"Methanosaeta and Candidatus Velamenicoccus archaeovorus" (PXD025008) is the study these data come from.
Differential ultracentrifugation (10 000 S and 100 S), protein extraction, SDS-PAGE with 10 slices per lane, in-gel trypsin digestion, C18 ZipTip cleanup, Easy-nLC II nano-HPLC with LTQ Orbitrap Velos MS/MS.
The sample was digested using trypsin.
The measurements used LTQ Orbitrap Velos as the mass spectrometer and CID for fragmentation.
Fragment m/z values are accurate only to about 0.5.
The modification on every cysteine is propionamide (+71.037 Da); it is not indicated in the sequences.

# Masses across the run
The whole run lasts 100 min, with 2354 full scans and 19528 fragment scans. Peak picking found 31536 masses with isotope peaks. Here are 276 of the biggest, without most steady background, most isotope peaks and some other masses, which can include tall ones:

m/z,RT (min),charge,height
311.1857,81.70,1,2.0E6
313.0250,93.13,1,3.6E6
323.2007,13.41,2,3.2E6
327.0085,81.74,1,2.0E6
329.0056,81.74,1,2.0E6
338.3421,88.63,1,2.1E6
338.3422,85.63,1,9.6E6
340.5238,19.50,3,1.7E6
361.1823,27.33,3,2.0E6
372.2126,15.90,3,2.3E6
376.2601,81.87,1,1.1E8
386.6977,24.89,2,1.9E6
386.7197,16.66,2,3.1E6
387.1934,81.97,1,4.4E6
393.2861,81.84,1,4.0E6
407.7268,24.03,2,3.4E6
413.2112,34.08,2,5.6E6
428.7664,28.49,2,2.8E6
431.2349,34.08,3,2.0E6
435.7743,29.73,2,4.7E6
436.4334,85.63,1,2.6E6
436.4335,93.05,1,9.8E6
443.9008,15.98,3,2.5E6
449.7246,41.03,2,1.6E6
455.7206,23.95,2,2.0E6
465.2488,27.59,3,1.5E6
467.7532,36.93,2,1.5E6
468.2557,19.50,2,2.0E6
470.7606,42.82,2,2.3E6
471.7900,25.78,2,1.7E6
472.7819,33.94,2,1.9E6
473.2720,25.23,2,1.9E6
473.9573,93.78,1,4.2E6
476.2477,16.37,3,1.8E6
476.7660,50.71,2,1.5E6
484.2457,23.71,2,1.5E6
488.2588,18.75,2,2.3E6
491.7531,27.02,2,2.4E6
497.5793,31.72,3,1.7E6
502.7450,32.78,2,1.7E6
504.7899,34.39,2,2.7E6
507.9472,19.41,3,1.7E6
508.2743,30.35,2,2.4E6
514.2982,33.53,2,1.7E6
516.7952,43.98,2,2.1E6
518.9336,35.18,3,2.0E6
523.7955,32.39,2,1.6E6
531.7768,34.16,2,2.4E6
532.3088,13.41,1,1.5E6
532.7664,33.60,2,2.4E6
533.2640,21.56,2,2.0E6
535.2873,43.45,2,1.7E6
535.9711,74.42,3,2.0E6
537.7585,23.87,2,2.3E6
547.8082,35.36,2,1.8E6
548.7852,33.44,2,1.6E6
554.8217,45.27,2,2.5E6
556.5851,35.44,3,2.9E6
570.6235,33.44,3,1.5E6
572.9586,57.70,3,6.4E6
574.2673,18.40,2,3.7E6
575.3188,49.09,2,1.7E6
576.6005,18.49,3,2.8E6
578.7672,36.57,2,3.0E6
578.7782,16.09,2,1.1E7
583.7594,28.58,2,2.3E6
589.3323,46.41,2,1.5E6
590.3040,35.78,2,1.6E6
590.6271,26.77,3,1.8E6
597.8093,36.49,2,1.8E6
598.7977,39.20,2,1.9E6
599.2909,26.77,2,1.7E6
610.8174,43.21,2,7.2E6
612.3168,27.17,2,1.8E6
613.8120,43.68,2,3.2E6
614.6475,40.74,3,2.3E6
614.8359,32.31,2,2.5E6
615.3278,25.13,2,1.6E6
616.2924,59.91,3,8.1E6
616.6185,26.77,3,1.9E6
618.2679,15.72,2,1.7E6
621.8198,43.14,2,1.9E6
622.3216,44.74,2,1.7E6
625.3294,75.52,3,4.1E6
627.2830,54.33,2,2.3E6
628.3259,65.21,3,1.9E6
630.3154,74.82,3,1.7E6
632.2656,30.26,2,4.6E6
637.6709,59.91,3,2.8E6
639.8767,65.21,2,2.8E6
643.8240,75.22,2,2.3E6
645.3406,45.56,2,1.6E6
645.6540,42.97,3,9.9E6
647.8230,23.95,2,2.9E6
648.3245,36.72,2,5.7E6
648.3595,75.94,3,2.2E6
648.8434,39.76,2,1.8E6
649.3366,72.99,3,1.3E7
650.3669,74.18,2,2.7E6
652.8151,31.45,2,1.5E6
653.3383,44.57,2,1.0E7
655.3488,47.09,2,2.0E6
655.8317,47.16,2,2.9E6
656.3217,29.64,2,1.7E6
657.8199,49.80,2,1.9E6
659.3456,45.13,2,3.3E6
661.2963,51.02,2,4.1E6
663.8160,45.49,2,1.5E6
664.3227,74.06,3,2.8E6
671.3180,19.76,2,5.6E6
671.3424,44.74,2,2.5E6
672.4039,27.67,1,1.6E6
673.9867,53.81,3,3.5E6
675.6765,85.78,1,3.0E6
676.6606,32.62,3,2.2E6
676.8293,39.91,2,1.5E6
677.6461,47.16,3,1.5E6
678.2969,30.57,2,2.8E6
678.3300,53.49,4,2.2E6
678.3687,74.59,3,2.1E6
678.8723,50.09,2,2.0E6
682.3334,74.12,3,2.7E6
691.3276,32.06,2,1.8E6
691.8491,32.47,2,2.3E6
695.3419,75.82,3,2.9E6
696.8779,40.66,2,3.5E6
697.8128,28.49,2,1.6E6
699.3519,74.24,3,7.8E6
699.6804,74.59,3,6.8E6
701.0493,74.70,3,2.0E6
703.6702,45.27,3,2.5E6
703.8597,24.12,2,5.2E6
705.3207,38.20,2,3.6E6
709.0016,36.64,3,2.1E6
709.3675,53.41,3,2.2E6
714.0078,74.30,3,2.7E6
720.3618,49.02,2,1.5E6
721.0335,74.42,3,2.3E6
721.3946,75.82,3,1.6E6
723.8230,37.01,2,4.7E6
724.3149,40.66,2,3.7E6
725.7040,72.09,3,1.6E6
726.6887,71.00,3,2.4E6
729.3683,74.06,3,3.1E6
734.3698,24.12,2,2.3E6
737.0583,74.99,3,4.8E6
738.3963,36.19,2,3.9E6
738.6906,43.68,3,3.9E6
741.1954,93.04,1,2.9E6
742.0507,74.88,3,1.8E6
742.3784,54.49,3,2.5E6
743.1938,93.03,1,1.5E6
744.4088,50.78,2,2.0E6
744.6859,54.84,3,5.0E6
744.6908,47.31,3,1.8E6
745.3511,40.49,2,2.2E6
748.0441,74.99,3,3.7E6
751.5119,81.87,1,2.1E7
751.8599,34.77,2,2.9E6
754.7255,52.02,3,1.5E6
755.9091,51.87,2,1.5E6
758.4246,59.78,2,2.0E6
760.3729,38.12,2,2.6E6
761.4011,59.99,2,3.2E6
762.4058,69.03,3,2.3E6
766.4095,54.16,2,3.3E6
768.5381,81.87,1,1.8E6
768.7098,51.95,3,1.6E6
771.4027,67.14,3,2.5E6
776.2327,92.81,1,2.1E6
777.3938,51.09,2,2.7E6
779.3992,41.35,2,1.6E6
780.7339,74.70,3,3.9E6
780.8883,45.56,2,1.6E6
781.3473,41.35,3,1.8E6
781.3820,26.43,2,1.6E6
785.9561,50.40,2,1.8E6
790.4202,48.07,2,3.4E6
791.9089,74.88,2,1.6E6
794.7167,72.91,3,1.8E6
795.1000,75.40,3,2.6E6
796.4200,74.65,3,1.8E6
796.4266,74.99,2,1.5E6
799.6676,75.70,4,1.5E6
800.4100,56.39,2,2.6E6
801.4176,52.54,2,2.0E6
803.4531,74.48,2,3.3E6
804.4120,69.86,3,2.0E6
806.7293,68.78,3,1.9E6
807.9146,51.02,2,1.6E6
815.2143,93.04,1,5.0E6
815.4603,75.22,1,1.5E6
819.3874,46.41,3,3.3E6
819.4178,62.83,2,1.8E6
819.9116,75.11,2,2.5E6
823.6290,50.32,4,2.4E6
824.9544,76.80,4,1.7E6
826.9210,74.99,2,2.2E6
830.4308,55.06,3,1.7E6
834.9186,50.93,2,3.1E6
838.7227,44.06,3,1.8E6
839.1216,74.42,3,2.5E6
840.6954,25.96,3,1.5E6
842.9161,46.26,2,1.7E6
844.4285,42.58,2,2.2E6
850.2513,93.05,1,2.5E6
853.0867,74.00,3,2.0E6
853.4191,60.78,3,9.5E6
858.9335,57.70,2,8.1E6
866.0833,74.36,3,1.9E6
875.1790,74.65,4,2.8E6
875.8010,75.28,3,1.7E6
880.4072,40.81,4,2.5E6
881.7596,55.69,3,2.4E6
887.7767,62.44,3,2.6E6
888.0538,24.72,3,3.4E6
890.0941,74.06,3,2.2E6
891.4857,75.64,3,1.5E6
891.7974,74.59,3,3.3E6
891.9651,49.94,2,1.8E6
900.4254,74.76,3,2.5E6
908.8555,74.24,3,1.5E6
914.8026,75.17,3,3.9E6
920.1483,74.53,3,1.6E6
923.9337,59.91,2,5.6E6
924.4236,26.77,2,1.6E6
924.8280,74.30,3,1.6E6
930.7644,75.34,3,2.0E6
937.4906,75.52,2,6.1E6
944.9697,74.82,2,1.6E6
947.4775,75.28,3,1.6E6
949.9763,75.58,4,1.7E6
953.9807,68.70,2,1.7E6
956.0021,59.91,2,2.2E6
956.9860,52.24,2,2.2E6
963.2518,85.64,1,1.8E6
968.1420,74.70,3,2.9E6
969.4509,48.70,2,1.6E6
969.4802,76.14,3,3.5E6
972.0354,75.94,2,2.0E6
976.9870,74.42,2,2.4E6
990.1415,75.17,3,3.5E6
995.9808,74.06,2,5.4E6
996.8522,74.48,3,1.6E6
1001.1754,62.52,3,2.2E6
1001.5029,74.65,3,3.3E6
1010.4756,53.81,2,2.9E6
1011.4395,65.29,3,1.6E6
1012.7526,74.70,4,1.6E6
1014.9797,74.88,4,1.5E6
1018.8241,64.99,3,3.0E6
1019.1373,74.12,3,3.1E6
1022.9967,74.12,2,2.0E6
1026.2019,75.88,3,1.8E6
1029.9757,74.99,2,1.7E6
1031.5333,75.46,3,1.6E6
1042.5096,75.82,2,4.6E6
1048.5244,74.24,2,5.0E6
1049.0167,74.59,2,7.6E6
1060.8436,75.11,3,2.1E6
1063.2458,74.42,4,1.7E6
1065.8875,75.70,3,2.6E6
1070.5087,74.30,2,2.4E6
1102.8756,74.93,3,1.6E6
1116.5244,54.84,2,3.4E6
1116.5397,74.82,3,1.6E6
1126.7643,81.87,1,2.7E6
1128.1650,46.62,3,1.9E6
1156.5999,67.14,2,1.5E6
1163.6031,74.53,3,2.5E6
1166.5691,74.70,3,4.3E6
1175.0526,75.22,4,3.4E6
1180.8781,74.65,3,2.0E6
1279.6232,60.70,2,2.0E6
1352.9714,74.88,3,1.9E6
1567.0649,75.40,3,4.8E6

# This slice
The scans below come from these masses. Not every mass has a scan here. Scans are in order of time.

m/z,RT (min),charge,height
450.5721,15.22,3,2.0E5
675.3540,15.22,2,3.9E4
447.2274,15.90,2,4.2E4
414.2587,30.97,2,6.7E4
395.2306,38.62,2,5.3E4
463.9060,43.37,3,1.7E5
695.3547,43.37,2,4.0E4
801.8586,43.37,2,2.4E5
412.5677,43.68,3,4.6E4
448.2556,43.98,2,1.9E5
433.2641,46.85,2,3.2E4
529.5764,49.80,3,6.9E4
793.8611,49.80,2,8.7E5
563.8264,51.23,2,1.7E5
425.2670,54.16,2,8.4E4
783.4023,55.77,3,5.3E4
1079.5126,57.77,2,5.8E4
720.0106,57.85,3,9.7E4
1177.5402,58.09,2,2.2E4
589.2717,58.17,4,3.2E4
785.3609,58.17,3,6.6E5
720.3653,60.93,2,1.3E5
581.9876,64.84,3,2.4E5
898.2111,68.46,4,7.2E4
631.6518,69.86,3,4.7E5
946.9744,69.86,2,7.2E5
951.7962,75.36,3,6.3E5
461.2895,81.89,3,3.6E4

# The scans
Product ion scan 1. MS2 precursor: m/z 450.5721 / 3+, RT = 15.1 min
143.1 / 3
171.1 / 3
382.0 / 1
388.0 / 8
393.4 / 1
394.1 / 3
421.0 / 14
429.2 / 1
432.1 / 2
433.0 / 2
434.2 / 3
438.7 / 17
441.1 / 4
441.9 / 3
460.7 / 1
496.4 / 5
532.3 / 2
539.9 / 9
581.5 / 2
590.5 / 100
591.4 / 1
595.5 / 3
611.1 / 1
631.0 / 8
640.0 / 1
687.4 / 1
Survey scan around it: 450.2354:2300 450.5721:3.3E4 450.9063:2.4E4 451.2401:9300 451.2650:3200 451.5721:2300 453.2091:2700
Annotation:
496.4  y10++
539.9  y11++ +S
590.5  y12++ +T
394.1  y12+++
171.1  b2+ +AV
438.7  b10++
631.0  y13-H2O++
421.0  y13-H2O+++
143.1  a2+
Interpretation: AVTSASTSLGDGRK
Chance of being right: 0.90

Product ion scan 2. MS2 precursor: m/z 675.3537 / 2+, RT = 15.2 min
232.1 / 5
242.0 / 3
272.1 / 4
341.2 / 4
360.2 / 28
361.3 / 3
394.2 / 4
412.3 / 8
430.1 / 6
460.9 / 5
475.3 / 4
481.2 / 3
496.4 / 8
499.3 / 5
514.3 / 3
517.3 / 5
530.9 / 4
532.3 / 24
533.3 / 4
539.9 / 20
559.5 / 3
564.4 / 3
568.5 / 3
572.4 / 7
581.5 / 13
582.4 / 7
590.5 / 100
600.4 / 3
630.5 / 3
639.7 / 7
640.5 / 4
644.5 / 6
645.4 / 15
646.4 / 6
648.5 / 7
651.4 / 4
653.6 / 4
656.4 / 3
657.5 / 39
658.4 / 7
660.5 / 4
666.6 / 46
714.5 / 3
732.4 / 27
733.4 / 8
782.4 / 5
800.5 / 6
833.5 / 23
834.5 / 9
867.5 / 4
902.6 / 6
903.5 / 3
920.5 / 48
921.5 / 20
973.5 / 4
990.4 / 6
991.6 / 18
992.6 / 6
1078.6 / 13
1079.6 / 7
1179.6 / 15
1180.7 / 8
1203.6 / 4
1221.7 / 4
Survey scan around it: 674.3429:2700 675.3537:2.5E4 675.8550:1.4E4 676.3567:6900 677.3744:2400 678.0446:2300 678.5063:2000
The same neutral mass as scan 1, in a different charge state and at about the same time. Recurring here: that scan's y10++, y11++ and y12++.
Annotation:
360.2  y3+ +GRK
475.3  y4+ +D
532.3  y5+ +G
645.4  y6+ +L
732.4  y7+ +S
833.5  y8+ +T
920.5  y9+ +S
460.9  y9++
991.6  y10+ +A
496.4  y10++
1078.6  y11+ +S
539.9  y11++
1179.6  y12+ +T
590.5  y12++
272.1  b3+ +AVT
430.1  b5+ +SA
517.3  b6+ +S
990.4  b11+
1203.6  b13+ +GR
514.3  y5-H2O+
714.5  y7-H2O+
902.6  y9-H2O+
581.5  y12-H2O++
341.2  b4-H2O+
412.3  b5-H2O+
499.3  b6-H2O+
600.4  b7-H2O+
800.5  b9-H2O+
666.6  prec-H2O++
361.3  y3+ iso1
533.3  y5+ iso1
646.4  y6+ iso1
733.4  y7+ iso1
834.5  y8+ iso1
921.5  y9+ iso1
992.6  y10+ iso1
1079.6  y11+ iso1
1180.7  y12+ iso1
Interpretation: AVTSASTSLGDGRK
Chance of being right: 0.99

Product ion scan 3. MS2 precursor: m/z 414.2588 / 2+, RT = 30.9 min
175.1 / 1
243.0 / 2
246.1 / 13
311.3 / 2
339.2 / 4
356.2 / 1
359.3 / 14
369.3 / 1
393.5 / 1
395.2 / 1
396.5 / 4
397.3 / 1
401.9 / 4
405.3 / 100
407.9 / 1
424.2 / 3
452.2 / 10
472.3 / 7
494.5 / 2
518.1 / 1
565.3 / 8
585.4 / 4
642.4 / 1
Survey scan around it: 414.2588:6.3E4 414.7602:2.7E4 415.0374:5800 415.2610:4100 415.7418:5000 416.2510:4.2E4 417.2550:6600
Annotation:
175.1  y1+ +R
246.1  y2+ +A
359.3  y3+ +L
472.3  y4+ +L
585.4  y5+ +L
339.2  b3-NH3+
452.2  b4-NH3+
565.3  b5-NH3+
405.3  prec-H2O++
Interpretation: QNLLLAR
Chance of being right: 0.95

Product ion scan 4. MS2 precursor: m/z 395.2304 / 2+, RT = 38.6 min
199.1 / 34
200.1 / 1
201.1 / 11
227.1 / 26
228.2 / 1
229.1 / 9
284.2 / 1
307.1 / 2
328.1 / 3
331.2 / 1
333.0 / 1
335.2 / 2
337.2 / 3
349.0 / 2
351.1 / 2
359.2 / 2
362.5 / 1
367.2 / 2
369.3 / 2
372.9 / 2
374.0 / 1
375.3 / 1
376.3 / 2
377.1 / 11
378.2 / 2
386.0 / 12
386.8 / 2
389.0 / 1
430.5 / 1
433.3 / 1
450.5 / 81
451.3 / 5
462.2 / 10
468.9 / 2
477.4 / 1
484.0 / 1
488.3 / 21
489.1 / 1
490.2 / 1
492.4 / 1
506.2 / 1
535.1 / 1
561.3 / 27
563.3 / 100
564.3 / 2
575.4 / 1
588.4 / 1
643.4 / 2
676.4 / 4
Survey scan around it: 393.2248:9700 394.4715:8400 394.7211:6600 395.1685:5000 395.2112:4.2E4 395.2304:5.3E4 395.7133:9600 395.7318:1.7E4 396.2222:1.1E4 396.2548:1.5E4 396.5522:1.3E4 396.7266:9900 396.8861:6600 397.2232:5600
Annotation:
563.3  y5+
676.4  y6+ +I
227.1  b2+ +LI
376.3  y3-NH3+
488.3  y4-H2O+
199.1  a2+
386.0  prec-H2O++
489.1  y4-H2O+ iso1
564.3  y5+ iso1
Interpretation: LIGIMDK
Chance of being right: 0.90

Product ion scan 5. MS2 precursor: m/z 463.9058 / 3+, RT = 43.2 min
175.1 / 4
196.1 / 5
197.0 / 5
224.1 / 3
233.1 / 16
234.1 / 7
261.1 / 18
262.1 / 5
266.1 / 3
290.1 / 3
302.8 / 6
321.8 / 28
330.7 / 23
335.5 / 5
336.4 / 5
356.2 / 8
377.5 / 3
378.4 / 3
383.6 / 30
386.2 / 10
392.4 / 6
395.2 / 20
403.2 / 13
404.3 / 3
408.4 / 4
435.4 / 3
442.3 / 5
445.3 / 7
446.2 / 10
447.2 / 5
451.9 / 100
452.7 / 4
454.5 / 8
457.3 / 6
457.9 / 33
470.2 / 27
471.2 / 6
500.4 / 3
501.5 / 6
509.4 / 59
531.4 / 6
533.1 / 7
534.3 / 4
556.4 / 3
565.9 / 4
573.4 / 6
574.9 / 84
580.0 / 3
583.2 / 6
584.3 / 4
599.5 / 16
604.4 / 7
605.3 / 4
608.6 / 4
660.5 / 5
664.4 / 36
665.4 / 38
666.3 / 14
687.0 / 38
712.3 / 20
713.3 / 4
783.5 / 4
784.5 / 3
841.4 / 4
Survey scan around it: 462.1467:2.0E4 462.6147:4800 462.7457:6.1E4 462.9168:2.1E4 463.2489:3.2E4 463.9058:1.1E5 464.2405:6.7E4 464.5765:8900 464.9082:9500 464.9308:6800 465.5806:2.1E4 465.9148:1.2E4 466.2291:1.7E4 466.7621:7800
Annotation:
175.1  y1+ +R
290.1  y2+ +D
403.2  y3+ +L
531.4  y4+ +K
660.5  y5+ +E
330.7  y5++
395.2  y6++ +E
451.9  y7++ +L
509.4  y8++ +D
574.9  y9++ +M
383.6  y9+++
321.8  y5-H2O++
470.2  b4-H2O+
712.3  b6-H2O+
599.5  b10-H2O++
386.2  y3-NH3+ or y6-H2O++
457.9  prec-H2O+++
404.3  y3+ iso1
713.3  b6-H2O+ iso1
Interpretation: QIMDLEEKLDR
Chance of being right: 0.99

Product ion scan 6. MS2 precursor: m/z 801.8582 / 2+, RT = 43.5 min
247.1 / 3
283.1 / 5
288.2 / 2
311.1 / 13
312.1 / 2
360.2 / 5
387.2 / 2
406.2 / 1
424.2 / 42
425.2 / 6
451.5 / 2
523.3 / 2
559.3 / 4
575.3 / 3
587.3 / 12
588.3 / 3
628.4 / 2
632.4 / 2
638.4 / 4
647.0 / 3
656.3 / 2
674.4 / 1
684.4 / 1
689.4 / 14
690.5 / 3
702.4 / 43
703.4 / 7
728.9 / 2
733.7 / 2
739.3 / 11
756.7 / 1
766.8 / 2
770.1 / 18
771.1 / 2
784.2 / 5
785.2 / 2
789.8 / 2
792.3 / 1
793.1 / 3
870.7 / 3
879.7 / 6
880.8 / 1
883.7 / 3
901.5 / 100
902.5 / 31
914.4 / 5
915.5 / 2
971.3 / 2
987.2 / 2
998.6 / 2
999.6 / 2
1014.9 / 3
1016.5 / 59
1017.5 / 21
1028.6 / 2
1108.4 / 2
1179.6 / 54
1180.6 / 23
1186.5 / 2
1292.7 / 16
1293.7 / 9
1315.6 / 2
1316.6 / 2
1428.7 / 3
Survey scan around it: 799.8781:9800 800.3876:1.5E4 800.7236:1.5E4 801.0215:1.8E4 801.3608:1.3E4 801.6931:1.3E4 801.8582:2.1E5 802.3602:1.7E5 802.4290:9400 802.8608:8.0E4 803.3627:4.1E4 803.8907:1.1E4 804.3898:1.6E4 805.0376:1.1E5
Annotation:
288.2  y2+ +LR
575.3  y5+ +GTE
632.4  y6+ +G
689.4  y7+ +G
901.5  y9+ +PD
1016.5  y10+ +D
1179.6  y11+ +Y
1292.7  y12+ +L
647.0  y12++
311.1  b2+ +M(ox)Y
424.2  b3+ +L
587.3  b4+ +Y
702.4  b5+ +D
914.4  b7+ +PD
1028.6  b9+ +GG
1186.5  b11+ +GT
1315.6  b12+ +E
1428.7  b13+ +L
406.2  b3-H2O+
283.1  a2+
559.3  a4+
793.1  prec-H2O++
425.2  b3+ iso1
588.3  b4+ iso1
690.5  y7+ iso1
703.4  b5+ iso1
902.5  y9+ iso1
915.5  b7+ iso1
1017.5  y10+ iso1
1180.6  y11+ iso1
1293.7  y12+ iso1
1316.6  b12+ iso1
Interpretation: M(ox)YLYDPDGGGTELR
Chance of being right: 0.99

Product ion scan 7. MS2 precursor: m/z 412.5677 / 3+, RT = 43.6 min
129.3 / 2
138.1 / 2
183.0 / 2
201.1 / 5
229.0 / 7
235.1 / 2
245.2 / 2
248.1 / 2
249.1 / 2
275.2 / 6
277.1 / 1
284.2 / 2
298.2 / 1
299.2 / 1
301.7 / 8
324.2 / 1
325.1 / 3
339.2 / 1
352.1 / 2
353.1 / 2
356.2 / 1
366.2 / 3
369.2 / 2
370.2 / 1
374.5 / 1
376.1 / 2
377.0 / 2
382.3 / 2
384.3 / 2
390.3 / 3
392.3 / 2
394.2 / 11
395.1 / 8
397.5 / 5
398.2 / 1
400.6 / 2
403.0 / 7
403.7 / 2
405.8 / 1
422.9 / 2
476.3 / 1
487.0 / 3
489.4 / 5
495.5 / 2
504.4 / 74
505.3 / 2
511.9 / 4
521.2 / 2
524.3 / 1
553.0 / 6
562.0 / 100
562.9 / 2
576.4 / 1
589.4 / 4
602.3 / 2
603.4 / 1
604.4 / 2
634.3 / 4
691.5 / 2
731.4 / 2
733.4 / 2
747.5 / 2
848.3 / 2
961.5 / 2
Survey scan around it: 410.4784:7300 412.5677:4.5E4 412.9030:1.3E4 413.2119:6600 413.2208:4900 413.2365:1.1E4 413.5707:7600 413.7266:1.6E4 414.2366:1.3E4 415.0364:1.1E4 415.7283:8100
Annotation:
275.2  y2+ +KK
390.3  y3+ +D
489.4  y4+ +V
602.3  y5+ +I
301.7  y5++
731.4  y6+ +E
366.2  y6++
422.9  y7++ +I
504.4  y8++ +Y
562.0  y9++ +D
229.0  b2+ +ID
392.3  b3+ +Y
634.3  b5+ +IE
747.5  b6+ +I
961.5  b8+ +VD
201.1  a2+
Interpretation: IDYIEIVDKK
Chance of being right: 0.99

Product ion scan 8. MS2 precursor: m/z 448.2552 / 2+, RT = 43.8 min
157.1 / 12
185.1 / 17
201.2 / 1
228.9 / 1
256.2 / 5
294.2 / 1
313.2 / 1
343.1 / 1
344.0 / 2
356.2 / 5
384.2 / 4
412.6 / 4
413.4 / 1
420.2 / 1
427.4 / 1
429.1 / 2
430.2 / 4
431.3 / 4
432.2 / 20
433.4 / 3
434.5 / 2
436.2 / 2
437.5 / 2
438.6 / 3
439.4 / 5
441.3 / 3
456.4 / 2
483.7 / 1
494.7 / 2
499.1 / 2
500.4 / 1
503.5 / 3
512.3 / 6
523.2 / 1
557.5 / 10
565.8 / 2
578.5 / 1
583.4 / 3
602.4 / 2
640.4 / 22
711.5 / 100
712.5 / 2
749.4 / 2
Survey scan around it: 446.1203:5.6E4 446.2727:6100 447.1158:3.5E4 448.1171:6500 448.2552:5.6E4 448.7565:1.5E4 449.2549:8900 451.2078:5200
Annotation:
441.3  y3+ +FFK
512.3  y4+ +A
583.4  y5+ +A
640.4  y6+ +G
711.5  y7+ +A
185.1  b2+ +AL
256.2  b3+ +A
384.2  b5+ +GA
749.4  b8+ +AFF
157.1  a2+
439.4  prec-H2O++
712.5  y7+ iso1
Interpretation: ALAGAAFFK
Chance of being right: 0.99

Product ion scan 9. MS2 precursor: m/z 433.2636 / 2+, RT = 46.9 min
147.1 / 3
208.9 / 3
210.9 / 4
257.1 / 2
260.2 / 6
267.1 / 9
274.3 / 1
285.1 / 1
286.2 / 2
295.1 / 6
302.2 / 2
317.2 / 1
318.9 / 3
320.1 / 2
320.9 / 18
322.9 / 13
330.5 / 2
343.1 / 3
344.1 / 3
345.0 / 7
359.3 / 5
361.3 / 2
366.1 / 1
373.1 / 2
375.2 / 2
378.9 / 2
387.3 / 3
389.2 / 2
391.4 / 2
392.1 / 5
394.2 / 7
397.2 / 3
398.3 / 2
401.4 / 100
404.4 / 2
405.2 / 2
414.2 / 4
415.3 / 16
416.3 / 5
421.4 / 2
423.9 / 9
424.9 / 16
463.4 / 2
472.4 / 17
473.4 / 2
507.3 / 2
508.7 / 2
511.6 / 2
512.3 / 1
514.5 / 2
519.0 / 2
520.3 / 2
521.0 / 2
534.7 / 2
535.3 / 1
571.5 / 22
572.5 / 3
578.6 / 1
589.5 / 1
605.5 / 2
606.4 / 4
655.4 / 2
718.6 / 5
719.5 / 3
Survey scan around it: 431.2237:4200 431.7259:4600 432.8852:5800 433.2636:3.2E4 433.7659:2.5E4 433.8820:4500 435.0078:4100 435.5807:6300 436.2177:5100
Annotation:
147.1  y1+ +K
260.2  y2+ +L
359.3  y3+ +V
472.4  y4+ +L
571.5  y5+ +V
718.6  y6+ +F
295.1  b2+ +M(ox)F
394.2  b3+ +V
507.3  b4+ +L
606.4  b5+ +V
267.1  a2+
473.4  y4+ iso1
572.5  y5+ iso1
Interpretation: M(ox)FVLVLK
Chance of being right: 0.99

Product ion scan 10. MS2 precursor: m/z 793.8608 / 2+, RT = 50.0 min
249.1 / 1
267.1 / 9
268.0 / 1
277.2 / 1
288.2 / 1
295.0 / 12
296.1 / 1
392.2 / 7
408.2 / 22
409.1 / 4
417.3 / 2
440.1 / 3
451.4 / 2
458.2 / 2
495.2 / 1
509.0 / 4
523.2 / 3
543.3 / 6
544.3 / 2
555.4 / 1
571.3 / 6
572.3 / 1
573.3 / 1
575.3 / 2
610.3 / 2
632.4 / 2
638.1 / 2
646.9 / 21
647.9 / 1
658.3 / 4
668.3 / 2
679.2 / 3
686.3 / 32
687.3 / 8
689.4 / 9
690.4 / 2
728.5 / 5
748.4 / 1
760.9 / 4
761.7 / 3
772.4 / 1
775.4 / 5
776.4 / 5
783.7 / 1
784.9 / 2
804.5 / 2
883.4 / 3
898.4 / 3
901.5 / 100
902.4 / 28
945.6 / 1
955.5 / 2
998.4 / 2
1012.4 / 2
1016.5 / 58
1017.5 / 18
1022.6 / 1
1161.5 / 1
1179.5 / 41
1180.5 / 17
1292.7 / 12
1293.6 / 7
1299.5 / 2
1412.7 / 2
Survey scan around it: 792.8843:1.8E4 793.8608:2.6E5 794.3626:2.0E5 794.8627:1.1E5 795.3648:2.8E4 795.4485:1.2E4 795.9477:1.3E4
Compared with scan 6, the neutral mass is about 15.99 Da lighter. The peaks in common include that scan's y5+, y6+, y7+, y9+, y10+, y11+, y12+ and y12++. Moved by the same mass: that scan's b2+ to 295.0, b3+ to 408.2, b4+ to 571.3, b5+ to 686.3, b7+ to 898.4.
Annotation:
575.3  y5+
632.4  y6+ +G
689.4  y7+ +G
804.5  y8+ +D
901.5  y9+ +P
451.4  y9++
1016.5  y10+ +D
509.0  y10++
1179.5  y11+ +Y
1292.7  y12+ +L
646.9  y12++
728.5  y13++ +Y
295.0  b2+ +MY
408.2  b3+ +L
571.3  b4+ +Y
686.3  b5+ +D
898.4  b7+ +PD
1012.4  b9+ +GG
1299.5  b12+ +GTE
883.4  y9-H2O+
267.1  a2+
543.3  a4+
658.3  a5+
409.1  b3+ iso1
572.3  b4+ iso1
687.3  b5+ iso1
690.4  y7+ iso1
902.4  y9+ iso1
1017.5  y10+ iso1
1180.5  y11+ iso1
1293.6  y12+ iso1
Interpretation: MYLYDPDGGGTELR
Chance of being right: 0.99

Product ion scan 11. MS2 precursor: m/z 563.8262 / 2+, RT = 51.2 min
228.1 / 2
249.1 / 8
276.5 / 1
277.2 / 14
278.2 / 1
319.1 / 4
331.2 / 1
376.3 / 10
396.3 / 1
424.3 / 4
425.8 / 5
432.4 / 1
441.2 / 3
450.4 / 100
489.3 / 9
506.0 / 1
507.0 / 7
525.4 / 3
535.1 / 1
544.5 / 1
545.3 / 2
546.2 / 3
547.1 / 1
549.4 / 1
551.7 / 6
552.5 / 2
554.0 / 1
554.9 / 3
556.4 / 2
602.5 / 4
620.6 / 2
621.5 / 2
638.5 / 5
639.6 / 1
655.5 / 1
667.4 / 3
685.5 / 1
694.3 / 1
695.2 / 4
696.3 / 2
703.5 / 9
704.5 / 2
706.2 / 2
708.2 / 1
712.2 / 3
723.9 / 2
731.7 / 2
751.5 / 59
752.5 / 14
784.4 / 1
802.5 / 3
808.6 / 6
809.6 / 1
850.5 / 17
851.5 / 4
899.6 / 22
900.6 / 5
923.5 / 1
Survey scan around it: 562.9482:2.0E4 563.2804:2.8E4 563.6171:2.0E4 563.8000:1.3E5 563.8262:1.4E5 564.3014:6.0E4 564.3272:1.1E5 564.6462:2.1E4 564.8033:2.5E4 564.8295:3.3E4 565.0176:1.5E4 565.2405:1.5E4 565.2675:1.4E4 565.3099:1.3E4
Annotation:
319.1  y3+ +DGK
489.3  y5+ +GL
602.5  y6+ +L
703.5  y7+ +T
802.5  y8+ +V
899.6  y9+ +P
450.4  y9++
507.0  y10++ +L
228.1  b3+ +GGL
424.3  b5+ +PV
525.4  b6+ +T
638.5  b7+ +L
808.6  b9+ +GL
620.6  b7-H2O+
554.9  prec-H2O++
639.6  b7+ iso1
704.5  y7+ iso1
809.6  b9+ iso1
900.6  y9+ iso1
Interpretation: GGLPVTLGLDGK
Chance of being right: 0.99

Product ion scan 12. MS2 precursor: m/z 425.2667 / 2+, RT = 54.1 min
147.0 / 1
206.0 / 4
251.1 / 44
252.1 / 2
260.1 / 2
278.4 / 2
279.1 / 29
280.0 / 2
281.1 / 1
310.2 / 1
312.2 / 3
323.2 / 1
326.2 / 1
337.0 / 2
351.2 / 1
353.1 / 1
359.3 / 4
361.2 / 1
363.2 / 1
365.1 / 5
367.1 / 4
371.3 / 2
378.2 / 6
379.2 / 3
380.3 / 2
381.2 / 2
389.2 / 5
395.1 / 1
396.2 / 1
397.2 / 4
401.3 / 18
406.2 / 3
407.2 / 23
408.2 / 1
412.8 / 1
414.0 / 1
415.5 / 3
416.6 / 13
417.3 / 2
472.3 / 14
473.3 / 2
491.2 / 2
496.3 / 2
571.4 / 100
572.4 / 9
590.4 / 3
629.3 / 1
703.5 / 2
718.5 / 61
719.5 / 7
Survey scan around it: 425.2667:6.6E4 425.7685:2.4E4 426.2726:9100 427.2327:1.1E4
Compared with scan 9, the neutral mass is about 15.99 Da lighter. Shared peaks include scan 9's y2+, y3+, y4+, y5+ and y6+. Shifted by that mass: scan 9's b2+ to 279.1, b3+ to 378.2, b4+ to 491.2, b5+ to 590.4.
Annotation:
260.1  y2+ +LK
359.3  y3+ +V
472.3  y4+ +L
571.4  y5+ +V
718.5  y6+ +F
279.1  b2+ +MF
378.2  b3+ +V
491.2  b4+ +L
590.4  b5+ +V
703.5  b6+ +L
251.1  a2+
572.4  y5+ iso1
719.5  y6+ iso1
Interpretation: MFVLVLK
Chance of being right: 0.99

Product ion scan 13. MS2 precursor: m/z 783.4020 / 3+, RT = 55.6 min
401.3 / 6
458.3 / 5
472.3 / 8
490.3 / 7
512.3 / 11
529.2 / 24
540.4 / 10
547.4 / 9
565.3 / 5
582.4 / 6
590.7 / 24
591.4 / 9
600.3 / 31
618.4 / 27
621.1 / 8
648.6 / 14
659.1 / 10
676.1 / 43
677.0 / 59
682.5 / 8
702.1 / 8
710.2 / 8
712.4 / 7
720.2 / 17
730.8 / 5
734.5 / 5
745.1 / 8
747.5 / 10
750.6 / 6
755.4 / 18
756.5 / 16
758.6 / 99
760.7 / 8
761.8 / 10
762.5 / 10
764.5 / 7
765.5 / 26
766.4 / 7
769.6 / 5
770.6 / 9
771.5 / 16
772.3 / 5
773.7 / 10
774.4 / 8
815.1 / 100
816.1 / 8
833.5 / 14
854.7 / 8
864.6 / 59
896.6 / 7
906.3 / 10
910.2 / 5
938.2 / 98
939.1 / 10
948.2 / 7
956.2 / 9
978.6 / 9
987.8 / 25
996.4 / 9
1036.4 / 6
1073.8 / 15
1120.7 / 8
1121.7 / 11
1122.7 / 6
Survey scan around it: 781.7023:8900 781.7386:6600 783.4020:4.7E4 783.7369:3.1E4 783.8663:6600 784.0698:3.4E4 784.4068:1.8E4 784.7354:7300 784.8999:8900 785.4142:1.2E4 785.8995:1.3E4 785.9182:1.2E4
Annotation:
600.3  y5+
540.4  y9++
648.6  y11++ +DT
677.0  y12++ +G
758.6  y13++ +Y
815.1  y14++ +L
864.6  y15++ +V
938.2  y16++ +M(ox)
1073.8  y19++ +GDV
621.1  b6+
720.2  b7+ +V
833.5  b8+ +L
996.4  b9+ +Y
987.8  y17++ or b18++
Interpretation: DSGDVM(ox)VLYGDTPLIRPQTVR
Chance of being right: 0.99

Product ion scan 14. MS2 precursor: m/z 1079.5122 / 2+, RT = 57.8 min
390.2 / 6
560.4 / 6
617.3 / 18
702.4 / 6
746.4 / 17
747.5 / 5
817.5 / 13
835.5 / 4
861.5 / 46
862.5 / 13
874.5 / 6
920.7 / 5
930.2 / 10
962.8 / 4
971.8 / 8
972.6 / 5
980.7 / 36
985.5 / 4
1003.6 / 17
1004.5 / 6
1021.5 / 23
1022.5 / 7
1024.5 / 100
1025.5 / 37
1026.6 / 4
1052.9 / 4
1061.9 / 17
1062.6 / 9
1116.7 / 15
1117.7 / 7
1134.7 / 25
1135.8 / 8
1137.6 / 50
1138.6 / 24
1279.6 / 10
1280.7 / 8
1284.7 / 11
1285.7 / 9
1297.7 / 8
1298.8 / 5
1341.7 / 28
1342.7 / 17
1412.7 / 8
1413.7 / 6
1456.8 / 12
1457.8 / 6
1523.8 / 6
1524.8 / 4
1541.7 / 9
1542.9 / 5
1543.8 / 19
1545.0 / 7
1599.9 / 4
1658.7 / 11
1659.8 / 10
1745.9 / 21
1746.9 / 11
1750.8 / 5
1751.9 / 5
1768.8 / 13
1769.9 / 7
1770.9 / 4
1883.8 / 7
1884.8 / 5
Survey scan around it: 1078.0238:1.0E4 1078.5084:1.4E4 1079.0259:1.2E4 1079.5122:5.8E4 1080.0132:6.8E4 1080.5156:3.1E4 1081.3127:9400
Annotation:
390.2  y3+ +DQK
560.4  y5+ +GI
617.3  y6+ +G
746.4  y7+ +E
861.5  y8+ +D
1024.5  y9+ +Y
1137.6  y10+ +I
1284.7  y11+ +F
1341.7  y12+ +G
1456.8  y13+ +D
1543.8  y14+ +S
1658.7  y15+ +D
1745.9  y16+ +S
930.2  y17++ +L
980.7  y18++ +T
702.4  b7+
817.5  b8+ +D
874.5  b9+ +G
1021.5  b10+ +F
1134.7  b11+ +I
1297.7  b12+ +Y
1412.7  b13+ +D
1541.7  b14+ +E
1768.8  b17+ +GGI
1883.8  b18+ +D
1003.6  b10-H2O+
1116.7  b11-H2O+
1279.6  b12-H2O+
1523.8  b14-H2O+
1750.8  b17-H2O+
747.5  y7+ iso1
862.5  y8+ iso1
1022.5  b10+ iso1
1025.5  y9+ iso1
1117.7  b11-H2O+ iso1
1135.8  b11+ iso1
1138.6  y10+ iso1
1285.7  y11+ iso1
1298.8  b12+ iso1
1342.7  y12+ iso1
1413.7  b13+ iso1
1457.8  y13+ iso1
1524.8  b14-H2O+ iso1
1542.9  b14+ iso1
1545.0  y14+ iso1
1659.8  y15+ iso1
1746.9  y16+ iso1
1769.9  b17+ iso1
1884.8  b18+ iso1
Interpretation: VVTLSDSDGFIYDEGGIDQK
Chance of being right: 0.99

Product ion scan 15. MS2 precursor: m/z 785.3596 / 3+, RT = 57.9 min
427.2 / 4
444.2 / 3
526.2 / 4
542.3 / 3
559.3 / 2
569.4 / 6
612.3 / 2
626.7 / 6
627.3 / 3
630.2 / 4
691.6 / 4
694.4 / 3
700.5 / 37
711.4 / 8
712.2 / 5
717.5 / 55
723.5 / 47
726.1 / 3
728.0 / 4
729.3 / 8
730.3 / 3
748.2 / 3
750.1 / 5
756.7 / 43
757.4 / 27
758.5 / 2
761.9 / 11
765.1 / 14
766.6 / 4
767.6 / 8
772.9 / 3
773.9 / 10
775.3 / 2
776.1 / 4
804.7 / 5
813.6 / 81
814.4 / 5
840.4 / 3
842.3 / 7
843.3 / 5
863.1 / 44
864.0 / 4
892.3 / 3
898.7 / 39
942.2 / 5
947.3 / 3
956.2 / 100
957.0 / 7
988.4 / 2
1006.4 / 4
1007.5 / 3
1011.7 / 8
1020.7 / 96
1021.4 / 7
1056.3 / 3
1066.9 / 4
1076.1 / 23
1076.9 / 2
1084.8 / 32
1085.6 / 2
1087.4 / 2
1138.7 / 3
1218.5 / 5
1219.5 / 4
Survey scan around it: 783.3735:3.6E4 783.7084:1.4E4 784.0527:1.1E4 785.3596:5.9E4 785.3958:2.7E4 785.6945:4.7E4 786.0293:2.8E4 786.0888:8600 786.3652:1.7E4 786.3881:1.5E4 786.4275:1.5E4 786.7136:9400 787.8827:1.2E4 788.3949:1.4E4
Annotation:
757.4  y6+
700.5  y11++
756.7  y12++ +I
813.6  y13++ +I
863.1  y14++ +V
898.7  y15++ +A
956.2  y16++ +D
1020.7  y17++ +E
1084.8  y18++ +Q
723.5  y18+++
761.9  y19+++ +D
444.2  b4+
559.3  b5+ +D
630.2  b6+ +A
729.3  b7+ +V
842.3  b8+ +I
988.4  b17++
427.2  b4-NH3+
711.4  b7-H2O+
730.3  b7+ iso1
758.5  y6+ iso1
Interpretation: ADQEDAVIIFDHNESQYGFR
Chance of being right: 0.99

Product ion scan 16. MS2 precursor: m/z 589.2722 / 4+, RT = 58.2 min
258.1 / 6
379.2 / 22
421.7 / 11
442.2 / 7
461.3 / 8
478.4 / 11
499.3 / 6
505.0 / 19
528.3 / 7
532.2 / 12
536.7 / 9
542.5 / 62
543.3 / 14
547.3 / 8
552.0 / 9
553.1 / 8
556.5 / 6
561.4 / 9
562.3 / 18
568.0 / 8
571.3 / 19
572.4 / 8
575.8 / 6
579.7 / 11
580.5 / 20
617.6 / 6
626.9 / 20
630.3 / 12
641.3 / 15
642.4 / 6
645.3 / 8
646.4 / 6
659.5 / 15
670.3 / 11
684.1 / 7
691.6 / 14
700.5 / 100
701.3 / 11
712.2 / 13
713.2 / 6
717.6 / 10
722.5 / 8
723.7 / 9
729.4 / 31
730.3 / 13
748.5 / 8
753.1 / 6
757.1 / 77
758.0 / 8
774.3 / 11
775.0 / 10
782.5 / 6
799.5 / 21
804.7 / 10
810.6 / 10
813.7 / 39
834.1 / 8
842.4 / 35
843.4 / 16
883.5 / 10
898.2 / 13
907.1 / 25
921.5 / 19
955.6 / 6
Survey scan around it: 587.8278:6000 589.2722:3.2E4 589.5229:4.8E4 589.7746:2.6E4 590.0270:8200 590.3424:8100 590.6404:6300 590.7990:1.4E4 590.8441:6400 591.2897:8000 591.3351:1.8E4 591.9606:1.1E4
Same neutral mass as scan 15, at another charge and at about the same time. Shared peaks include scan 15's b6+, b7+, b8+, y11++, y12++ and y13++.
Annotation:
379.2  y3+ +GFR
670.3  y5+ +QY
626.9  y10++
700.5  y11++ +F
757.1  y12++ +I
813.7  y13++ +I
630.3  b6+
729.4  b7+ +V
842.4  b8+ +I
955.6  b9+ +I
552.0  b10++ +F
799.5  b14++
907.1  b16++ +SQ
730.3  b7+ iso1
843.4  b8+ iso1
Interpretation: ADQEDAVIIFDHNESQYGFR
Chance of being right: 0.99

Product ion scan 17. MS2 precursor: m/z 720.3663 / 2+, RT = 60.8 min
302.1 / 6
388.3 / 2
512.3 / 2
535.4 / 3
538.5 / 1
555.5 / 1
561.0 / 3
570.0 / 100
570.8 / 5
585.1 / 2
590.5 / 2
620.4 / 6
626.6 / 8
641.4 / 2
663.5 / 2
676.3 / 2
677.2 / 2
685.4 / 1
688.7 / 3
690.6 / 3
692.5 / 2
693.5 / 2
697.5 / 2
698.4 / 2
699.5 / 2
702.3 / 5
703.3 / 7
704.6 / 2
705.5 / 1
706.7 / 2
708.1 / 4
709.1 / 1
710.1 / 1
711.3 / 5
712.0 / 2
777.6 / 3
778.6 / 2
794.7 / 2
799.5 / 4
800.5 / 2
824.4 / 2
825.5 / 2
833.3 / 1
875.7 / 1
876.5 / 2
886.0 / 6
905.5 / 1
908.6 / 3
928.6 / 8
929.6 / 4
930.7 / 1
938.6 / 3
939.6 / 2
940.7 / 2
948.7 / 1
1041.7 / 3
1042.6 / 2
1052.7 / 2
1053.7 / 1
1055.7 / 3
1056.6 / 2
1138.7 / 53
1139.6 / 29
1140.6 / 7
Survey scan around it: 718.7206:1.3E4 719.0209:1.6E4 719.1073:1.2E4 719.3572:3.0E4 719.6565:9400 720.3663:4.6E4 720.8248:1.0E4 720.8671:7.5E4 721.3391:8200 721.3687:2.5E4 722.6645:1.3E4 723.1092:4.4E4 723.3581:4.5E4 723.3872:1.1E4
Annotation:
535.4  y5+
799.5  y7+ +TY
928.6  y8+ +E
1041.7  y9+ +I
1138.7  y10+ +P
570.0  y10++
626.6  y11++ +I
302.1  b3+ +MGI
800.5  y7+ iso1
929.6  y8+ iso1
1042.6  y9+ iso1
1139.6  y10+ iso1
Interpretation: MGIPIETYFGPSK
Chance of being right: 0.99

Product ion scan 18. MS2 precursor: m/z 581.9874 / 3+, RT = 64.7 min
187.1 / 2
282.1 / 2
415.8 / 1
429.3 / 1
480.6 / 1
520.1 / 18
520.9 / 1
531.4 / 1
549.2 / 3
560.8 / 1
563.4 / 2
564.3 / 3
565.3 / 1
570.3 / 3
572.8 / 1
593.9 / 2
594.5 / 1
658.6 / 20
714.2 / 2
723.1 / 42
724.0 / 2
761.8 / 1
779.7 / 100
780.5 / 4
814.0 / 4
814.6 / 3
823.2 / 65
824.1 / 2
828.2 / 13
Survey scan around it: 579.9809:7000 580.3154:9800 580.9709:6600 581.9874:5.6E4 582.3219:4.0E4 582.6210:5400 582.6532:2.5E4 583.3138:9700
Annotation:
593.9  y10++
658.6  y11++ +E
723.1  y12++ +E
779.7  y13++ +L
520.1  y13+++
823.2  y14++ +S
549.2  y14+++
814.0  y14-H2O++
Interpretation: VSLEENLEIIRDSVK
Chance of being right: 0.99

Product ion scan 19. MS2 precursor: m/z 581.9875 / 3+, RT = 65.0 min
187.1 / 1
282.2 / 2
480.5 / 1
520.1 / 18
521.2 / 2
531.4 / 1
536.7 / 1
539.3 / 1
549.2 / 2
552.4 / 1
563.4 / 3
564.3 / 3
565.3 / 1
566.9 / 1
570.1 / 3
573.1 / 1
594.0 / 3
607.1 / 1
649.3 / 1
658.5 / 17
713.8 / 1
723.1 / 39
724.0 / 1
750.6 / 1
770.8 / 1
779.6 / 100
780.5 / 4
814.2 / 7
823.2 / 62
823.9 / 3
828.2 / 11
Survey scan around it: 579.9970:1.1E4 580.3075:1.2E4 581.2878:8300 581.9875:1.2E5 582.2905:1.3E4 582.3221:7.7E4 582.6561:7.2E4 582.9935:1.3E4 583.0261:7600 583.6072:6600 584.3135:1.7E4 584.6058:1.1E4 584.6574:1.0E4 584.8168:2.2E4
The same precursor as scan 18 and at about the same time. Recurring here: that scan's y10++, y11++, y12++, y13++, y13+++, y14++ and y14+++.
Annotation:
594.0  y10++
658.5  y11++ +E
723.1  y12++ +E
779.6  y13++ +L
520.1  y13+++
823.2  y14++ +S
549.2  y14+++
Interpretation: VSLEENLEIIRDSVK
Chance of being right: 0.99

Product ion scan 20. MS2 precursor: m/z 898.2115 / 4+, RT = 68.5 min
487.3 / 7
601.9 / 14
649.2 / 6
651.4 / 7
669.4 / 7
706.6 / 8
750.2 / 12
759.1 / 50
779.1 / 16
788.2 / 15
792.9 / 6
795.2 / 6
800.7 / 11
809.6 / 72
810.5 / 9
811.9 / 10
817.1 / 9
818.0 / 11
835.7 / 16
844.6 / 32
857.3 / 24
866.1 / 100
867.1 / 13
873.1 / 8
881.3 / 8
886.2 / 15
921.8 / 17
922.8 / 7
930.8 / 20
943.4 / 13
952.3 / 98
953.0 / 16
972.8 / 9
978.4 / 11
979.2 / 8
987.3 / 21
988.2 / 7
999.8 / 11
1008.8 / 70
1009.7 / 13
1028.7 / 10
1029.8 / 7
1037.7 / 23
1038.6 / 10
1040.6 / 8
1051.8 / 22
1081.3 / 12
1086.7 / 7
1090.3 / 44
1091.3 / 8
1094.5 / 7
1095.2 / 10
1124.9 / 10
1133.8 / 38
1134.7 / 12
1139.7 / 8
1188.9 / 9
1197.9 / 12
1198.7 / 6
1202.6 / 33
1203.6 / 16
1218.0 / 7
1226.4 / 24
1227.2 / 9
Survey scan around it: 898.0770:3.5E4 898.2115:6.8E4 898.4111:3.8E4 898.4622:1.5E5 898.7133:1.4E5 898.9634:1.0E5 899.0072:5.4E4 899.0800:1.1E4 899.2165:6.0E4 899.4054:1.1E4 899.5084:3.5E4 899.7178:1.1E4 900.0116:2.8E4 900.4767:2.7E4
Annotation:
649.2  y5+
1202.6  y11+
759.1  y14++ +NTV
809.6  y15++ +T
866.1  y16++ +L
952.3  y18++ +TA
1008.8  y19++ +L
1090.3  y20++ +Y
1133.8  y21++ +S
1197.9  y23++ +GA
1226.4  y24++ +G
818.0  y24+++
669.4  b6+
1040.6  b9+ +LEE
1139.7  b10+ +V
706.6  b14++
788.2  b15++ +Y
844.6  b16++ +L
987.3  b19++ +TAL
1037.7  b20++ +T
1094.5  b21++ +N
886.2  b17-H2O++
1028.7  b20-H2O++
1203.6  y11+ iso1
Interpretation: LRNEGVLEEVGGASYLTALTNTVPTAANVSHYSR
Chance of being right: 0.90

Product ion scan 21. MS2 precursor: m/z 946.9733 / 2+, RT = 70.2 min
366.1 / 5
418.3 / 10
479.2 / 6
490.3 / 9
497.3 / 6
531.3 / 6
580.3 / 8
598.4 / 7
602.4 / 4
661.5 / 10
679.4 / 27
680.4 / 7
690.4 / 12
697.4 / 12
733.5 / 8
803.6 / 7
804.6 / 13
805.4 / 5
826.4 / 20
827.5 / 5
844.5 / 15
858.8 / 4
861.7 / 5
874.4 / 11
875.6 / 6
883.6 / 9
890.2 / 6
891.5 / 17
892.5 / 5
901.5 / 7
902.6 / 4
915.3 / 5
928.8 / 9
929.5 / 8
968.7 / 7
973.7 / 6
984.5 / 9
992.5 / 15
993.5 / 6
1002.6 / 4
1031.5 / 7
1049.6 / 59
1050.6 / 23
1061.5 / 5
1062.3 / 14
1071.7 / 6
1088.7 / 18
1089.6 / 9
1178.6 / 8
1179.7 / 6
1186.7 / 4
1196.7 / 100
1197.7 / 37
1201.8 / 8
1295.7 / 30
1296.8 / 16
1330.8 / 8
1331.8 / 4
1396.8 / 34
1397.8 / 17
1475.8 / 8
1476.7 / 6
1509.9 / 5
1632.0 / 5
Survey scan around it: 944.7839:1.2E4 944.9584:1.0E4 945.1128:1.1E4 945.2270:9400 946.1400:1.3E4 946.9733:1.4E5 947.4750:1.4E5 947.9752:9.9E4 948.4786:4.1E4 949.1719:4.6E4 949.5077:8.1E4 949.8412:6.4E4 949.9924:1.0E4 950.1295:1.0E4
Annotation:
490.3  y4+
690.4  y6+ +TV
803.6  y7+ +L
874.4  y8+ +A
973.7  y9+ +V
1088.7  y10+ +D
1201.8  y11+ +L
1330.8  y12+ +E
1632.0  y15+ +DGE
890.2  y16++ +M(ox)
1071.7  y10-NH3+
1186.7  b11-NH3+
1062.3  a10+
1089.6  y10+ iso1
1331.8  y12+ iso1
Interpretation: NM(ox)DGEELDVALTVFPVK
Chance of being right: 0.90

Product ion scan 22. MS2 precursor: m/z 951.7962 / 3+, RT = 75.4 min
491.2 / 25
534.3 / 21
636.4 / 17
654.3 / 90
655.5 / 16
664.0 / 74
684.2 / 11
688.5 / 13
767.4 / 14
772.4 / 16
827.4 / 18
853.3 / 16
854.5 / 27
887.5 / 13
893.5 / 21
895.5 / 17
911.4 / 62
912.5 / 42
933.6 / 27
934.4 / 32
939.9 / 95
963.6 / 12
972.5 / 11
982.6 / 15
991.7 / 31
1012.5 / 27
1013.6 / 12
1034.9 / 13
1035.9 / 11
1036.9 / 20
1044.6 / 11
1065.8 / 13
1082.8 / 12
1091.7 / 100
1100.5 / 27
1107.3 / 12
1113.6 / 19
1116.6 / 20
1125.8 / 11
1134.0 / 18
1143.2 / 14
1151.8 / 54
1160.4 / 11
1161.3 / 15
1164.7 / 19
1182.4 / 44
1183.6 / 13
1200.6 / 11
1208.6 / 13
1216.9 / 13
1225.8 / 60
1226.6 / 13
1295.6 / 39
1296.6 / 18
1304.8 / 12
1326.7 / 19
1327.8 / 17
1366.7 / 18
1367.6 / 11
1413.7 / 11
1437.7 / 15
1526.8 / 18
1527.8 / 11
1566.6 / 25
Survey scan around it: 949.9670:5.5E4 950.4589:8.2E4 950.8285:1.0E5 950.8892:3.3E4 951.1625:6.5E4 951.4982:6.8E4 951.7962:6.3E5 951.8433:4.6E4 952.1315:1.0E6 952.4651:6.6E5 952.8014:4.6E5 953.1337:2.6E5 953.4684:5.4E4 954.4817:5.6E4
Annotation:
491.2  y5+
654.3  y6+ +Y
767.4  y7+ +I
854.5  y8+ +S
911.4  y9+ +G
1012.5  y10+ +T
1113.6  y11+ +T
1200.6  y12+ +S
1160.4  y23++
534.3  b5+
853.3  b8+ +ATF
982.6  b9+ +E
1366.7  b13+
1437.7  b14+ +A
1566.6  b15+ +E
972.5  b19++
1100.5  b22++ +GSI
1182.4  b23++ +Y
1225.8  b24++ +S
1304.8  b26++ +GT
1151.8  y23-H2O++
991.7  b20-H2O++
1091.7  b22-H2O++
827.4  b16++ or y17-H2O++
1295.6  b12+ or b26-H2O++
655.5  y6+ iso1
912.5  y9+ iso1
1013.6  y10+ iso1
1367.6  b13+ iso1
Interpretation: YGEAIATFESLIAAESSTTGSIYSGTAR
Chance of being right: 0.99

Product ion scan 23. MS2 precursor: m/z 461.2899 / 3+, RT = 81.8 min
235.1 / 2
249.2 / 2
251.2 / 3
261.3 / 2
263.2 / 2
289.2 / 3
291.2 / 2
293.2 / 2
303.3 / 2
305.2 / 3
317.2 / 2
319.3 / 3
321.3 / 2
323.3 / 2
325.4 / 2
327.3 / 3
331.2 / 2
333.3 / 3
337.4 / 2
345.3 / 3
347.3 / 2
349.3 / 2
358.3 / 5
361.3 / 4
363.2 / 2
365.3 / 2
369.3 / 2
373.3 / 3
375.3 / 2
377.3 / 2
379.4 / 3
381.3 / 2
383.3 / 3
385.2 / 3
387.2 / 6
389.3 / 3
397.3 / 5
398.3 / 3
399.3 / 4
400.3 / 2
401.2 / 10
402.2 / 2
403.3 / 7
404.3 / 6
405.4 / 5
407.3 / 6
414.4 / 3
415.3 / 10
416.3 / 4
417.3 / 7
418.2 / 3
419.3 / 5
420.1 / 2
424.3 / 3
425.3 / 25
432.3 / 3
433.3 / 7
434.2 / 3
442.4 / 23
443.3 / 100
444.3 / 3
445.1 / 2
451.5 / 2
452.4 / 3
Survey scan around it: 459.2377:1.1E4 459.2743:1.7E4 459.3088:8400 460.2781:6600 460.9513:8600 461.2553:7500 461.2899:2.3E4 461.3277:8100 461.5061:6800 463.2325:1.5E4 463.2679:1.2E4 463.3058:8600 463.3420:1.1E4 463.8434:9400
Annotation: no assignments
Interpretation: not identified

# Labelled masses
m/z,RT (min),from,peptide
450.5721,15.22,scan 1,AVTSASTSLGDGRK
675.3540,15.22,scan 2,AVTSASTSLGDGRK
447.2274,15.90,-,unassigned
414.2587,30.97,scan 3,QNLLLAR
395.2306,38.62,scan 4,LIGIMDK
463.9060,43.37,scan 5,QIMDLEEKLDR
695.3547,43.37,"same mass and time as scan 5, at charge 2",QIMDLEEKLDR
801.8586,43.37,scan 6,M(ox)YLYDPDGGGTELR
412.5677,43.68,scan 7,IDYIEIVDKK
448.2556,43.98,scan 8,ALAGAAFFK
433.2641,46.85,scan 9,M(ox)FVLVLK
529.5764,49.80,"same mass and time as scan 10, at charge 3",MYLYDPDGGGTELR
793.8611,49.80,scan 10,MYLYDPDGGGTELR
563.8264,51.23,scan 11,GGLPVTLGLDGK
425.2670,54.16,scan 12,MFVLVLK
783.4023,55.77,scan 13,DSGDVM(ox)VLYGDTPLIRPQTVR
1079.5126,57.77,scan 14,VVTLSDSDGFIYDEGGIDQK
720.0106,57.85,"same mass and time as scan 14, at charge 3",VVTLSDSDGFIYDEGGIDQK
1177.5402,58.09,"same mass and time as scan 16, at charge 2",ADQEDAVIIFDHNESQYGFR
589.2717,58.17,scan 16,ADQEDAVIIFDHNESQYGFR
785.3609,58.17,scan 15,ADQEDAVIIFDHNESQYGFR
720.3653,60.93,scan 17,MGIPIETYFGPSK
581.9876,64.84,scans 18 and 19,VSLEENLEIIRDSVK
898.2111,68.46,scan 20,LRNEGVLEEVGGASYLTALTNTVPTAANVSHYSR
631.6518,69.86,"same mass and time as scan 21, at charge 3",NM(ox)DGEELDVALTVFPVK
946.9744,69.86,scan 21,NM(ox)DGEELDVALTVFPVK
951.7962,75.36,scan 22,YGEAIATFESLIAAESSTTGSIYSGTAR
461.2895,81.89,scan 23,unassigned